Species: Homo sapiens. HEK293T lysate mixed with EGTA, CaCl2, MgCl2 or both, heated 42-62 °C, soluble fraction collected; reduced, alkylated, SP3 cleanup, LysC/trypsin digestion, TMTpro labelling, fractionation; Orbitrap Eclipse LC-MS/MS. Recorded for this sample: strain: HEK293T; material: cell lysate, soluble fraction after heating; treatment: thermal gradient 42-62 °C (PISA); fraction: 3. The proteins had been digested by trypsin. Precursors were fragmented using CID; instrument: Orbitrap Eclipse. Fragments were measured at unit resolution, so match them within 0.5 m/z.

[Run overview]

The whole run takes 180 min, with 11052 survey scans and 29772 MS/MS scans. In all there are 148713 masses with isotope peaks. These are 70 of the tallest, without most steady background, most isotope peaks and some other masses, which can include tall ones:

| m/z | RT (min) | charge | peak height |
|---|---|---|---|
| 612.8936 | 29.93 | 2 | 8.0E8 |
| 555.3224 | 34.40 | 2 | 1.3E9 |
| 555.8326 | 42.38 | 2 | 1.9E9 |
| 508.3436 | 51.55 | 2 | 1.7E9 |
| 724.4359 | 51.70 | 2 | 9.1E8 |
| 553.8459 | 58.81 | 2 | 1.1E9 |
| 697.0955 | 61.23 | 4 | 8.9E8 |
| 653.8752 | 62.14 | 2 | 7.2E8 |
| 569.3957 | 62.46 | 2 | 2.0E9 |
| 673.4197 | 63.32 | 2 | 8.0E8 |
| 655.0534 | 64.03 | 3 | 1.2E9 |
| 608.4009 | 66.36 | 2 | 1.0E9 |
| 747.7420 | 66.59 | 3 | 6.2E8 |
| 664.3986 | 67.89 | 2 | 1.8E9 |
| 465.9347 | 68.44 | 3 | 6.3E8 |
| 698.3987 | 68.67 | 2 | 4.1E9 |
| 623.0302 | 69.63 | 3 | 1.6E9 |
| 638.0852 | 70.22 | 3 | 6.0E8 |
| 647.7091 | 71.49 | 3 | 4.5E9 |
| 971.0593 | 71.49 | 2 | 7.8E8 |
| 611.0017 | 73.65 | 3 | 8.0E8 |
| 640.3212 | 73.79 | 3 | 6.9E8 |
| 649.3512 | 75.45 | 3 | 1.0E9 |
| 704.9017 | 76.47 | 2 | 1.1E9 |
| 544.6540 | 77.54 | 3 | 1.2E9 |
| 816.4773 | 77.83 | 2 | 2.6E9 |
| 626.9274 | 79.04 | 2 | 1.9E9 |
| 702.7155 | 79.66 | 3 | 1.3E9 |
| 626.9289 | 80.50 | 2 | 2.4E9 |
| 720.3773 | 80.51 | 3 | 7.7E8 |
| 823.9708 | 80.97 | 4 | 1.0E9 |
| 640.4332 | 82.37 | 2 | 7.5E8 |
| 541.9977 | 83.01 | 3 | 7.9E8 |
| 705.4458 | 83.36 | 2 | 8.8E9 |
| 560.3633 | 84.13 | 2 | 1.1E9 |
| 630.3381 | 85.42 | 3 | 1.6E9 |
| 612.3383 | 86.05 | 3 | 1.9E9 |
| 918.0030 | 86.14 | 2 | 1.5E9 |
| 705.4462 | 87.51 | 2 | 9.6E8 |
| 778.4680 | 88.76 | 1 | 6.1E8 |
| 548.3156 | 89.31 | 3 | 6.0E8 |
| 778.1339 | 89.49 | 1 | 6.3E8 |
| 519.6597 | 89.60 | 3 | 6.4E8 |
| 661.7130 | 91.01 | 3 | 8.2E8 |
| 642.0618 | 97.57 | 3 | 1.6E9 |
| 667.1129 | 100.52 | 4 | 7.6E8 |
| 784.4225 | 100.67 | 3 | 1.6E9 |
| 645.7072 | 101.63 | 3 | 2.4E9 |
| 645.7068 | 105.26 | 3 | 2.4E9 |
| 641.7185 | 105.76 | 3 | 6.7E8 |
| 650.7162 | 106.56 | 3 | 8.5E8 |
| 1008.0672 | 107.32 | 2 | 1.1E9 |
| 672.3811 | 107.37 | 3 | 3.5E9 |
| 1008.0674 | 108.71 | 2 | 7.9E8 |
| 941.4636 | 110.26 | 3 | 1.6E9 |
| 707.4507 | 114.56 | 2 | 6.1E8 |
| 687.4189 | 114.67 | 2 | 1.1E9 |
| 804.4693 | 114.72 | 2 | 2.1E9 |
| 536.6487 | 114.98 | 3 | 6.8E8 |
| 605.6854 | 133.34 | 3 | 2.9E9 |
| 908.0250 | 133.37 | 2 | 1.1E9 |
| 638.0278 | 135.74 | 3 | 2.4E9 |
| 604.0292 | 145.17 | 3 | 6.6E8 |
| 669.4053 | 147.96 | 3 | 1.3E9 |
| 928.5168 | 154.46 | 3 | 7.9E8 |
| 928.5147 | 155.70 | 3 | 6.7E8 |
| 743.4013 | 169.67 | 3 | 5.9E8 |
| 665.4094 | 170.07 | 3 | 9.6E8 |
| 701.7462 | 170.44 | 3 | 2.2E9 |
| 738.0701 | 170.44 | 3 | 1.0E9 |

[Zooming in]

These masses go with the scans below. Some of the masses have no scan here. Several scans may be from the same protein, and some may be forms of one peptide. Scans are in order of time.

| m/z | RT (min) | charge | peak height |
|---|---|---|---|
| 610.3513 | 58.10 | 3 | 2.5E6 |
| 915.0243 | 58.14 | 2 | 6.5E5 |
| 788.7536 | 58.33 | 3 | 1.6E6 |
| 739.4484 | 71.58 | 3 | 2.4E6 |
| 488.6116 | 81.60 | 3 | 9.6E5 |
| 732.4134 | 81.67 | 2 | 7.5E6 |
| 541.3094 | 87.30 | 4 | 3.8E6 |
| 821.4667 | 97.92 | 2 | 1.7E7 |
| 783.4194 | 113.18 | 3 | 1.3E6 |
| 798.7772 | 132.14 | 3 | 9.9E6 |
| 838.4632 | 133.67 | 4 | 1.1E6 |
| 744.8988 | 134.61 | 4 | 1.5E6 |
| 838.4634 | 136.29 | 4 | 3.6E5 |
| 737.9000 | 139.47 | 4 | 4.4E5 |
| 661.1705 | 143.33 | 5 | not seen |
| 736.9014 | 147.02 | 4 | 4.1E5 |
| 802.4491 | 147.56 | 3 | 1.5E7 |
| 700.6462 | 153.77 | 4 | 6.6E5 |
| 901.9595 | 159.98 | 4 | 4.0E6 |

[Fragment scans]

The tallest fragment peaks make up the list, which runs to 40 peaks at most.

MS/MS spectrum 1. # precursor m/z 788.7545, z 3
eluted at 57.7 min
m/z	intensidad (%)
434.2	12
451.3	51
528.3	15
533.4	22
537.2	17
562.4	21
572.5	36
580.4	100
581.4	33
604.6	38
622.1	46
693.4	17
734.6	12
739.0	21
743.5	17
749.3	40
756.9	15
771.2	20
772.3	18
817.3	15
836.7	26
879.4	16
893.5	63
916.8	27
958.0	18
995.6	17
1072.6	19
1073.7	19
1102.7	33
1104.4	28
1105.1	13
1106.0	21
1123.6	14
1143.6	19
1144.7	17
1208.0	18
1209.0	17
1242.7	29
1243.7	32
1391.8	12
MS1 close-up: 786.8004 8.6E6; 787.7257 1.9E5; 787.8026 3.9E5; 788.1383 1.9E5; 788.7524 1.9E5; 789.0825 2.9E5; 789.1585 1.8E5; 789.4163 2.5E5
Putative peptide: [TMTpro]-SGPPEGGSVAVQDADIEK[TMTpro]
Conf.: high
Next best: -
From: Transcription factor 20 (TCF20, Q9UGU0)
Assigned peaks: 434.2 y1-NH3, 451.3 y1, 537.2 b9^2, 572.5 b10^2, 580.4 y2, 581.4 y2 M+1, 622.1 b11^2, 693.4 y3, 734.6 b13-H2O^2, 743.5 b13^2, 836.7 b15^2, 879.4 y5, 893.5 b16^2, 958.0 b17^2, 1072.6 b9, 1143.6 b10, 1144.7 b10 M+1, 1242.7 b11, 1391.8 y10

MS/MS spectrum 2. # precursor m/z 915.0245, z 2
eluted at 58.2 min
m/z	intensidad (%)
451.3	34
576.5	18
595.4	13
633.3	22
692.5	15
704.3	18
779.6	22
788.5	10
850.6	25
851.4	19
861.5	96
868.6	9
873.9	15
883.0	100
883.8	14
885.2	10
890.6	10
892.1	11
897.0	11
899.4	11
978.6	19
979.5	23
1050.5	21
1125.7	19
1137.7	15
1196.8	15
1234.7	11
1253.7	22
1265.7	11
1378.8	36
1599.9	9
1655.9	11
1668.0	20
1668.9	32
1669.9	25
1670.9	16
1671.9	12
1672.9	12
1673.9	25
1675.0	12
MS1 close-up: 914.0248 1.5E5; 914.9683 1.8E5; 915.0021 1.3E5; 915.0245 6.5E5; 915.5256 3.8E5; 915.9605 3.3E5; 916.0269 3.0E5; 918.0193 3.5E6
Putative peptide: [TMTpro]-AEQAFQASQIK[TMTpro]
Conf.: high
Next best: -
From: Centromere protein F (CENPF, P49454)
Assigned peaks: 451.3 y1, 633.3 b3, 692.5 y3, 704.3 b4, 779.6 y4, 850.6 y5, 978.6 y6, 979.5 b6, 1050.5 b7, 1125.7 y7, 1137.7 b8, 1196.8 y8, 1265.7 b9, 1378.8 b10

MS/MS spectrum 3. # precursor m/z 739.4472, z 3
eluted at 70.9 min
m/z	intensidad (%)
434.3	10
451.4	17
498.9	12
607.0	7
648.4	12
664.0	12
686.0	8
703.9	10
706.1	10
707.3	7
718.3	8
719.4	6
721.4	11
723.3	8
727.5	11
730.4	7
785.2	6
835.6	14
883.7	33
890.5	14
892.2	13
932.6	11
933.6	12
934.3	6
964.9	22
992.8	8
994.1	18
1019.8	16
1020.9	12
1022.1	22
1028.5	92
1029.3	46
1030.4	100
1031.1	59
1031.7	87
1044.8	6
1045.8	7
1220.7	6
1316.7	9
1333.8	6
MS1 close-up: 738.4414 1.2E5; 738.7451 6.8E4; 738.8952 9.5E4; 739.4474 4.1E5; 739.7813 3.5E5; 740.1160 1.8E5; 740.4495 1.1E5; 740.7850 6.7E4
Putative peptide: [TMTpro]-ELTLENSELK[TMTpro]K[TMTpro]
Conf.: high
Next best: -
From: Centromere protein F (CENPF, P49454)
Assigned peaks: 434.3 b1, 451.4 y1, 498.9 y3^2, 607.0 y5^2, 648.4 b3, 664.0 y6^2, 785.2 y8^2, 835.6 y9^2, 883.7 y2, 890.5 b5, 892.2 y10^2, 1220.7 b8, 1316.7 b9-NH3, 1333.8 b9

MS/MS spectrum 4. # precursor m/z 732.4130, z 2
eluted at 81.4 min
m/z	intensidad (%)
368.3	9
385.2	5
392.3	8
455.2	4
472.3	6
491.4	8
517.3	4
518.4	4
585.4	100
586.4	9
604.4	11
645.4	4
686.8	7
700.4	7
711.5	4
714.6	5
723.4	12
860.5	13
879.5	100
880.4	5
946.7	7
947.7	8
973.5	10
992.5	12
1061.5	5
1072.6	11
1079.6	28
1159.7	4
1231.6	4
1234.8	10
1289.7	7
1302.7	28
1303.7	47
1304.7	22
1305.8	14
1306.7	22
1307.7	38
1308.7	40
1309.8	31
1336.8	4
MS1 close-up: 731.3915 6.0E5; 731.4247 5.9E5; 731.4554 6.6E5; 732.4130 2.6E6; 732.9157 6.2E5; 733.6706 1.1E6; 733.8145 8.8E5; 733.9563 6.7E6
Putative peptide: [TMTpro]-SVIC[Carbamidomethyl]DISPLR
Conf.: high
Next best: -
From: Transcription factor 20 (TCF20, Q9UGU0)
Assigned peaks: 368.3 y3-NH3, 385.2 y3, 392.3 b1, 455.2 y4-NH3, 472.3 y4, 491.4 b2, 585.4 y5, 604.4 b3, 700.4 y6, 723.4 parent-H2O^2, 860.5 y7, 879.5 b5, 880.4 b5 M+1, 973.5 y8, 992.5 b6, 1061.5 b7-H2O, 1072.6 y9, 1079.6 b7, 1159.7 b8-NH3, 1289.7 b9

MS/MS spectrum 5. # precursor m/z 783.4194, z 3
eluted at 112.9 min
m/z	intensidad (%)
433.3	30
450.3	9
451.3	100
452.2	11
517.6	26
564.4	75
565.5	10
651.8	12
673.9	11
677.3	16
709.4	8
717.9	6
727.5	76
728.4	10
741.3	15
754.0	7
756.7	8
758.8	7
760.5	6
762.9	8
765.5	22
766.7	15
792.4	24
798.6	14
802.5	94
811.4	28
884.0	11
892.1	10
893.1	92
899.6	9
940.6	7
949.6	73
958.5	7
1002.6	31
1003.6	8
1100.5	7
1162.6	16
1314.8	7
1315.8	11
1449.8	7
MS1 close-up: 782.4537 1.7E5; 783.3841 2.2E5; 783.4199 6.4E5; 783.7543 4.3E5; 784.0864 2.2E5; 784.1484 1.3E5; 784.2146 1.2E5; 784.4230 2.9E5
Putative peptide: [TMTpro]-QPFDPIC[Carbamidomethyl]TGETAYLK[TMTpro]
Conf.: high
Next best: -
From: AP-5 complex subunit mu-1 (AP5M1, Q9H0R1)
Assigned peaks: 433.3 b1, 450.3 y5^2, 451.3 y1, 452.2 y1 M+1, 564.4 y2, 565.5 y2 M+1, 651.8 b9-H2O^2, 673.9 y9^2, 677.3 b3, 709.4 y3-H2O, 727.5 y3, 728.4 y3 M+1, 792.4 b4, 798.6 y4, 802.5 b12-H2O^2, 811.4 b12^2, 884.0 b13-H2O^2, 893.1 b13^2, 899.6 y5, 940.6 b14-H2O^2, 949.6 b14^2, 958.5 y14^2, 1002.6 b6, 1003.6 b6 M+1, 1162.6 b7, 1449.8 b10

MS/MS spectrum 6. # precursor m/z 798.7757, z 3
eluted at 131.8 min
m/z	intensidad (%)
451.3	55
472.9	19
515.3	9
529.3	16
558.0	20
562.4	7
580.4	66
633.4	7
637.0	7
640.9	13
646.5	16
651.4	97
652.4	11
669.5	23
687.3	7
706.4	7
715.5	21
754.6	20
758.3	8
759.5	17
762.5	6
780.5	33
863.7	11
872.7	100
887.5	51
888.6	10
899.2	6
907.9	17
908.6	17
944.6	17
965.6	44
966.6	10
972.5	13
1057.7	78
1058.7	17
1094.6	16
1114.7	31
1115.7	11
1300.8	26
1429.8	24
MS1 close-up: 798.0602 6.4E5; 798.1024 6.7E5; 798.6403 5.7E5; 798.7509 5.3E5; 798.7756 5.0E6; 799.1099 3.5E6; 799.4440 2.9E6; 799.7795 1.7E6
Putative peptide: [TMTpro]-VLELQGLGWEGQEAEK[TMTpro]
Conf.: high
Next best: -
From: F-box/LRR-repeat protein 12 (FBXL12, Q9NXK8)
Assigned peaks: 451.3 y1, 472.9 b6^2, 529.3 b7^2, 558.0 b8^2, 562.4 y2-H2O, 580.4 y2, 633.4 y3-H2O, 640.9 y8^2, 646.5 b3, 651.4 y3, 652.4 y3 M+1, 669.5 y9^2, 706.4 b10-H2O^2, 715.5 b10^2, 754.6 y11^2, 759.5 b4, 762.5 y4-H2O, 780.5 y4, 863.7 b13-H2O^2, 872.7 b13^2, 887.5 b5, 888.6 b5 M+1, 899.2 b14-H2O^2, 907.9 b14^2, 908.6 y5, 944.6 b6, 965.6 y6, 966.6 y6 M+1, 972.5 b15^2, 1057.7 b7, 1058.7 b7 M+1, 1094.6 y7, 1114.7 b8, 1115.7 b8 M+1, 1300.8 b9, 1429.8 b10

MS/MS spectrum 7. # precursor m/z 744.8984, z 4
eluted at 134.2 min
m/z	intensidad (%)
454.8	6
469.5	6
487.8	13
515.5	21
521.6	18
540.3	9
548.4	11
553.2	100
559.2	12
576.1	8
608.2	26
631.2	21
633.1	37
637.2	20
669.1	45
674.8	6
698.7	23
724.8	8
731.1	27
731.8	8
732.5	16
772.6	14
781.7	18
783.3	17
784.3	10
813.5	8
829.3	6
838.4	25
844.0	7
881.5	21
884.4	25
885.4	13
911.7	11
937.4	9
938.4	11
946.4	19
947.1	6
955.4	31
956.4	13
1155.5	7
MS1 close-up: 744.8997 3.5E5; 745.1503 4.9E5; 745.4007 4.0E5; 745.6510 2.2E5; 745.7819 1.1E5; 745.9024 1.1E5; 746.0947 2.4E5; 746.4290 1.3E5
Putative peptide: [TMTpro]-QVEGK[TMTpro]NPVTIFSLATNEM[Oxidation]W[Dioxidation]R
Conf.: fairly high
Next best: -
From: Single-stranded DNA-binding protein, mitochondrial (SSBP1, Q04837)
Assigned peaks: 540.3 y3, 576.1 b5^2, 633.1 b6^2, 669.1 y4, 731.1 b8^2, 781.7 b9^2, 783.3 y5, 784.3 y5 M+1, 829.3 b10-H2O^2, 838.4 b10^2, 884.4 y6, 885.4 y6 M+1, 911.7 b11^2, 937.4 y7-H2O, 938.4 y7-NH3, 955.4 y7, 956.4 y7 M+1, 1155.5 y9

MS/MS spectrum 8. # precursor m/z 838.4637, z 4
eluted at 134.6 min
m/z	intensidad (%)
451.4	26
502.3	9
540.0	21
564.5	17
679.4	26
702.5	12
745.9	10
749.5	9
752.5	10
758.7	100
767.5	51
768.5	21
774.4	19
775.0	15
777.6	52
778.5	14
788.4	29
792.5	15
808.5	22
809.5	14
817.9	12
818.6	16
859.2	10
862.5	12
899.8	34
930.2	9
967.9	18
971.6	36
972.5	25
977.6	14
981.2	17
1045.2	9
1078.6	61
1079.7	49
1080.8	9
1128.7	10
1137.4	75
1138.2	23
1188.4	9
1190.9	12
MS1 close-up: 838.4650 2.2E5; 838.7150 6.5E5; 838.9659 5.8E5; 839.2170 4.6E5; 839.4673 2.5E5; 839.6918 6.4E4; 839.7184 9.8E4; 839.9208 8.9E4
Putative peptide: [TMTpro]-IFTTPLTPSQYYSGSK[TMTpro]YEDLK[TMTpro]
Conf.: high
Next best: -
From: Centromere protein F (CENPF, P49454)
Assigned peaks: 451.4 y1, 564.5 y2, 679.4 y3, 702.5 y6^2, 745.9 y7^2, 749.5 b4-H2O, 758.7 y14^3, 767.5 b4, 768.5 b4 M+1, 777.6 b11^2, 792.5 y15^3, 808.5 y4, 809.5 y4 M+1, 859.2 b12^2, 862.5 y17^3, 899.8 y10^2, 971.6 y5, 972.5 y5 M+1, 977.6 b6, 981.2 y11^2, 1045.2 y12^2, 1078.6 b7, 1079.7 b7 M+1, 1137.4 y14^2, 1190.9 b16^2

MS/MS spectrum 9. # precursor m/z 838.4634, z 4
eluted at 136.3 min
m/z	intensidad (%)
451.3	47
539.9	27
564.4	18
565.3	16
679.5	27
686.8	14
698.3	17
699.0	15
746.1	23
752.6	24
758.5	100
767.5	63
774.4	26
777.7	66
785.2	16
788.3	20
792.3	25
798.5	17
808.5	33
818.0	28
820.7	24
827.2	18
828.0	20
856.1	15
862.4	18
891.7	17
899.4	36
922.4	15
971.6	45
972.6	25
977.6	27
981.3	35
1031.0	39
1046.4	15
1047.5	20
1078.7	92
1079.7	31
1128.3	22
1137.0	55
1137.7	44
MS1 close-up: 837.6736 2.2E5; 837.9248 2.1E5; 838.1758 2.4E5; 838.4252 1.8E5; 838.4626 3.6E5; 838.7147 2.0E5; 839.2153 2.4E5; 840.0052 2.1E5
The same precursor as scan 8, but 2 min later. Shared peaks include scan 8's y5, y7^2, y10^2, y11^2, y14^2, y14^3, y15^3 and y17^3.
Putative peptide: [TMTpro]-IFTTPLTPSQYYSGSK[TMTpro]YEDLK[TMTpro]
Conf.: high
Next best: -
From: Centromere protein F (CENPF, P49454)
Assigned peaks: 451.3 y1, 564.4 y2, 679.5 y3, 746.1 y7^2, 758.5 y14^3, 767.5 b4, 777.7 b11^2, 792.3 y15^3, 808.5 y4, 818.0 y9^2, 862.4 y17^3, 899.4 y10^2, 971.6 y5, 972.6 y5 M+1, 977.6 b6, 981.3 y11^2, 1078.7 b7, 1079.7 b7 M+1, 1128.3 y14-H2O^2, 1137.0 y14^2

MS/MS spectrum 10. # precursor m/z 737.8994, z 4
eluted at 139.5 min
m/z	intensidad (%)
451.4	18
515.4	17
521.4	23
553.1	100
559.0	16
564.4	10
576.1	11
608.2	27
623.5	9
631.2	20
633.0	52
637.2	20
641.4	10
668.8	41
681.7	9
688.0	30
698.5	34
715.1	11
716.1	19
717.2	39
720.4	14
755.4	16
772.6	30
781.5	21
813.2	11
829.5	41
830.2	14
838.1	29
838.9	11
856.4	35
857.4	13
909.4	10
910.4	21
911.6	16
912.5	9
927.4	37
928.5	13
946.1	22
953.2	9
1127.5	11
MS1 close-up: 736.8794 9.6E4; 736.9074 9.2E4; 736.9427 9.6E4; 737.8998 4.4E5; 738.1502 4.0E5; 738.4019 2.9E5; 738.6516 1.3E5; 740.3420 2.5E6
Relative to scan 7, the neutral mass is about 28.00 Da lighter. Recurring here: scan 7's b5^2, b6^2, b9^2 and b10^2. Moved by the same mass: that scan's y4 to 641.4, y5 to 755.4, y6 to 856.4, y7 to 927.4, y9 to 1127.5.
Putative peptide: [TMTpro]-QVEGK[TMTpro]NPVTIFSLATNEM[Oxidation]W[Trp->Kynurenin]R
Conf.: fairly high
Next best: -
From: Single-stranded DNA-binding protein, mitochondrial (SSBP1, Q04837)
Assigned peaks: 515.4 b2-NH3, 564.4 y9^2, 576.1 b5^2, 633.0 b6^2, 641.4 y4, 681.7 b7^2, 755.4 y5, 781.5 b9^2, 838.1 b10^2, 856.4 y6, 857.4 y6 M+1, 909.4 y7-H2O, 910.4 y7-NH3, 927.4 y7, 928.5 y7 M+1, 946.1 b12-H2O^2, 1127.5 y9

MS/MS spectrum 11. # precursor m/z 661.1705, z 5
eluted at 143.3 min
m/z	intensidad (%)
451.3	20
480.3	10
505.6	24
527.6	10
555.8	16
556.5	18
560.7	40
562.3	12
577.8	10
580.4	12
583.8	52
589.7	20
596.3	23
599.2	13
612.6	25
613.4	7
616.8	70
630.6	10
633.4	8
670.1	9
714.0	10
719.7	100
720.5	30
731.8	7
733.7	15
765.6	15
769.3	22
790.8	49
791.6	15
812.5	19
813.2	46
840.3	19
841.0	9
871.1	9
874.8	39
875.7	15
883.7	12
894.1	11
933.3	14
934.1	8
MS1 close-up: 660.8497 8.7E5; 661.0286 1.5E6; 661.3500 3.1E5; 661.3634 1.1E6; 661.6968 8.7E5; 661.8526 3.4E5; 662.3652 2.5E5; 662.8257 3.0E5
Putative peptide: no peptide assigned

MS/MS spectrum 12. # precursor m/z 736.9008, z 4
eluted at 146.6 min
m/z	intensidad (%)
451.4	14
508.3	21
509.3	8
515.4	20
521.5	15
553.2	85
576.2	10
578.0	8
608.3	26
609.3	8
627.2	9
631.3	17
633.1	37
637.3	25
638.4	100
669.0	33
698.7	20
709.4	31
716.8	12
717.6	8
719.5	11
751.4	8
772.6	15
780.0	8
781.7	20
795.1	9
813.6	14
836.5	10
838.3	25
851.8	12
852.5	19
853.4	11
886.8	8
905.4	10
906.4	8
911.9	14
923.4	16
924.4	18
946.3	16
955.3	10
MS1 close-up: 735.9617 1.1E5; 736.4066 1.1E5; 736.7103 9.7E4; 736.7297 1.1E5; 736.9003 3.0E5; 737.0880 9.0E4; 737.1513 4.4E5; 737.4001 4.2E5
Against scan 10, the neutral mass is about 3.99 Da lighter. The peaks in common include scan 10's b5^2, b6^2 and b9^2. Shifted by that mass: scan 10's y4 to 637.3, y5 to 751.4, y6 to 852.5, y7 to 923.4.
Putative peptide: [TMTpro]-QVEGK[TMTpro]NPVTIFSLATNEM[Oxidation]WR
Conf.: high
Next best: -
From: Single-stranded DNA-binding protein, mitochondrial (SSBP1, Q04837)
Assigned peaks: 508.3 y3, 509.3 y3 M+1, 576.2 b5^2, 633.1 b6^2, 637.3 y4, 751.4 y5, 781.7 b9^2, 838.3 b10^2 or y19^3, 852.5 y6, 853.4 y6 M+1, 911.9 b11^2, 923.4 y7, 955.3 b12^2

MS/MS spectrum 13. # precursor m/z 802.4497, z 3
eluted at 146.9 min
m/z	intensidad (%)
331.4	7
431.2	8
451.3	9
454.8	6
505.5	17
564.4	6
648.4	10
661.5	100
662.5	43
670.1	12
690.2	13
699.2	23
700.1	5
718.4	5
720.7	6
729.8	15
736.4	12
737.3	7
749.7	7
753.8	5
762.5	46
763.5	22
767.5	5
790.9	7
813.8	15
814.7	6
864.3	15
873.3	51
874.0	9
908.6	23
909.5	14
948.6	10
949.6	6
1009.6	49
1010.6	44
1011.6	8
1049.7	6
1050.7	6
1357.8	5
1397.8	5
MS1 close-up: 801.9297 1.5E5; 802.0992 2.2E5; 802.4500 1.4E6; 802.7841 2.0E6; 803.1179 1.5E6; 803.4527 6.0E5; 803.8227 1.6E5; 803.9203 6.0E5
Putative peptide: [TMTpro]-SANAFLTPSYTWTPLK[TMTpro]
Conf.: high
Next best: -
From: Disks large-associated protein 5 (DLGAP5, Q15398)
Assigned peaks: 331.4 y3^2, 451.3 y1, 454.8 b6^2, 505.5 b7^2, 564.4 y2, 648.4 b4, 661.5 y3, 662.5 y3 M+1, 670.1 b10-H2O^2, 690.2 y9-H2O^2 or y9-NH3^2, 699.2 y9^2, 729.8 b11^2, 749.7 y10^2, 762.5 y4, 763.5 y4 M+1, 767.5 a5, 873.3 b13^2, 908.6 b6, 909.5 b6 M+1, 948.6 y5, 949.6 y5 M+1, 1009.6 b7, 1049.7 y6

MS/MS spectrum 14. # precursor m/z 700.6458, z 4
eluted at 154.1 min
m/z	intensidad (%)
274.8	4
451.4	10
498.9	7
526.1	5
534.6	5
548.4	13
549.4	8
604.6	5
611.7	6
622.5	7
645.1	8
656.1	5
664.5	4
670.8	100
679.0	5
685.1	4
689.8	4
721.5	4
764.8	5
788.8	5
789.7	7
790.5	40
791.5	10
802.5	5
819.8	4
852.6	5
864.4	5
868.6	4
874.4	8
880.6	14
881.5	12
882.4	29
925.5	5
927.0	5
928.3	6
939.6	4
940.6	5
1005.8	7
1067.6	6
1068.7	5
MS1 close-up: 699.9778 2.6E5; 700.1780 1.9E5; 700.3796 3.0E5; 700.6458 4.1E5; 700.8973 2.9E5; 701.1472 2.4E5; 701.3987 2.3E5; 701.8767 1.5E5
Putative peptide: no confident match

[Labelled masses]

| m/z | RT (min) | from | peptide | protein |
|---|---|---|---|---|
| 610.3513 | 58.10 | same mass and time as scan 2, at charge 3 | [TMTpro]-AEQAFQASQIK[TMTpro] | CENPF |
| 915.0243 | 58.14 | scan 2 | [TMTpro]-AEQAFQASQIK[TMTpro] | CENPF |
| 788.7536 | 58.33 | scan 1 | [TMTpro]-SGPPEGGSVAVQDADIEK[TMTpro] | TCF20 |
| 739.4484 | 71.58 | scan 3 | [TMTpro]-ELTLENSELK[TMTpro]K[TMTpro] | CENPF |
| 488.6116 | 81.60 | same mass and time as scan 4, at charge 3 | [TMTpro]-SVIC[Carbamidomethyl]DISPLR | TCF20 |
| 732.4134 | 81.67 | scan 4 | [TMTpro]-SVIC[Carbamidomethyl]DISPLR | TCF20 |
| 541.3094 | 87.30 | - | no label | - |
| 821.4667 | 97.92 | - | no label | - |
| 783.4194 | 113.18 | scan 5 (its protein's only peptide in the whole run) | [TMTpro]-QPFDPIC[Carbamidomethyl]TGETAYLK[TMTpro] | AP5M1 (rests on one peptide) |
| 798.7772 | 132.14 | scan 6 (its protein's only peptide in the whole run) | [TMTpro]-VLELQGLGWEGQEAEK[TMTpro] | FBXL12 (rests on one peptide) |
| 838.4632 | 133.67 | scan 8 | [TMTpro]-IFTTPLTPSQYYSGSK[TMTpro]YEDLK[TMTpro] | CENPF |
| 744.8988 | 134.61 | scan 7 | [TMTpro]-QVEGK[TMTpro]NPVTIFSLATNEM[Oxidation]W[Dioxidation]R | SSBP1 |
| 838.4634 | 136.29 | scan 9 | [TMTpro]-IFTTPLTPSQYYSGSK[TMTpro]YEDLK[TMTpro] | CENPF |
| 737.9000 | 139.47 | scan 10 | [TMTpro]-QVEGK[TMTpro]NPVTIFSLATNEM[Oxidation]W[Trp->Kynurenin]R | SSBP1 |
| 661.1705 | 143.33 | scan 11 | no label | - |
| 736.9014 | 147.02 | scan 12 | [TMTpro]-QVEGK[TMTpro]NPVTIFSLATNEM[Oxidation]WR | SSBP1 |
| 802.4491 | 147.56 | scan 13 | [TMTpro]-SANAFLTPSYTWTPLK[TMTpro] | DLGAP5 |
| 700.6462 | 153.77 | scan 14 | no label | - |
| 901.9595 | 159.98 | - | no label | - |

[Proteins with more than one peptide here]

- Scans 1 and 4: 2 peptides of Transcription factor 20 (TCF20, Q9UGU0). These scans cover residues 865-874 and 1390-1407 of its 1960 residues.
- Scans 2, 3, 8 and 9: 3 peptides of Centromere protein F (CENPF, P49454). These scans cover residues 148-168, 463-473 and 2666-2676 of its 3114 residues.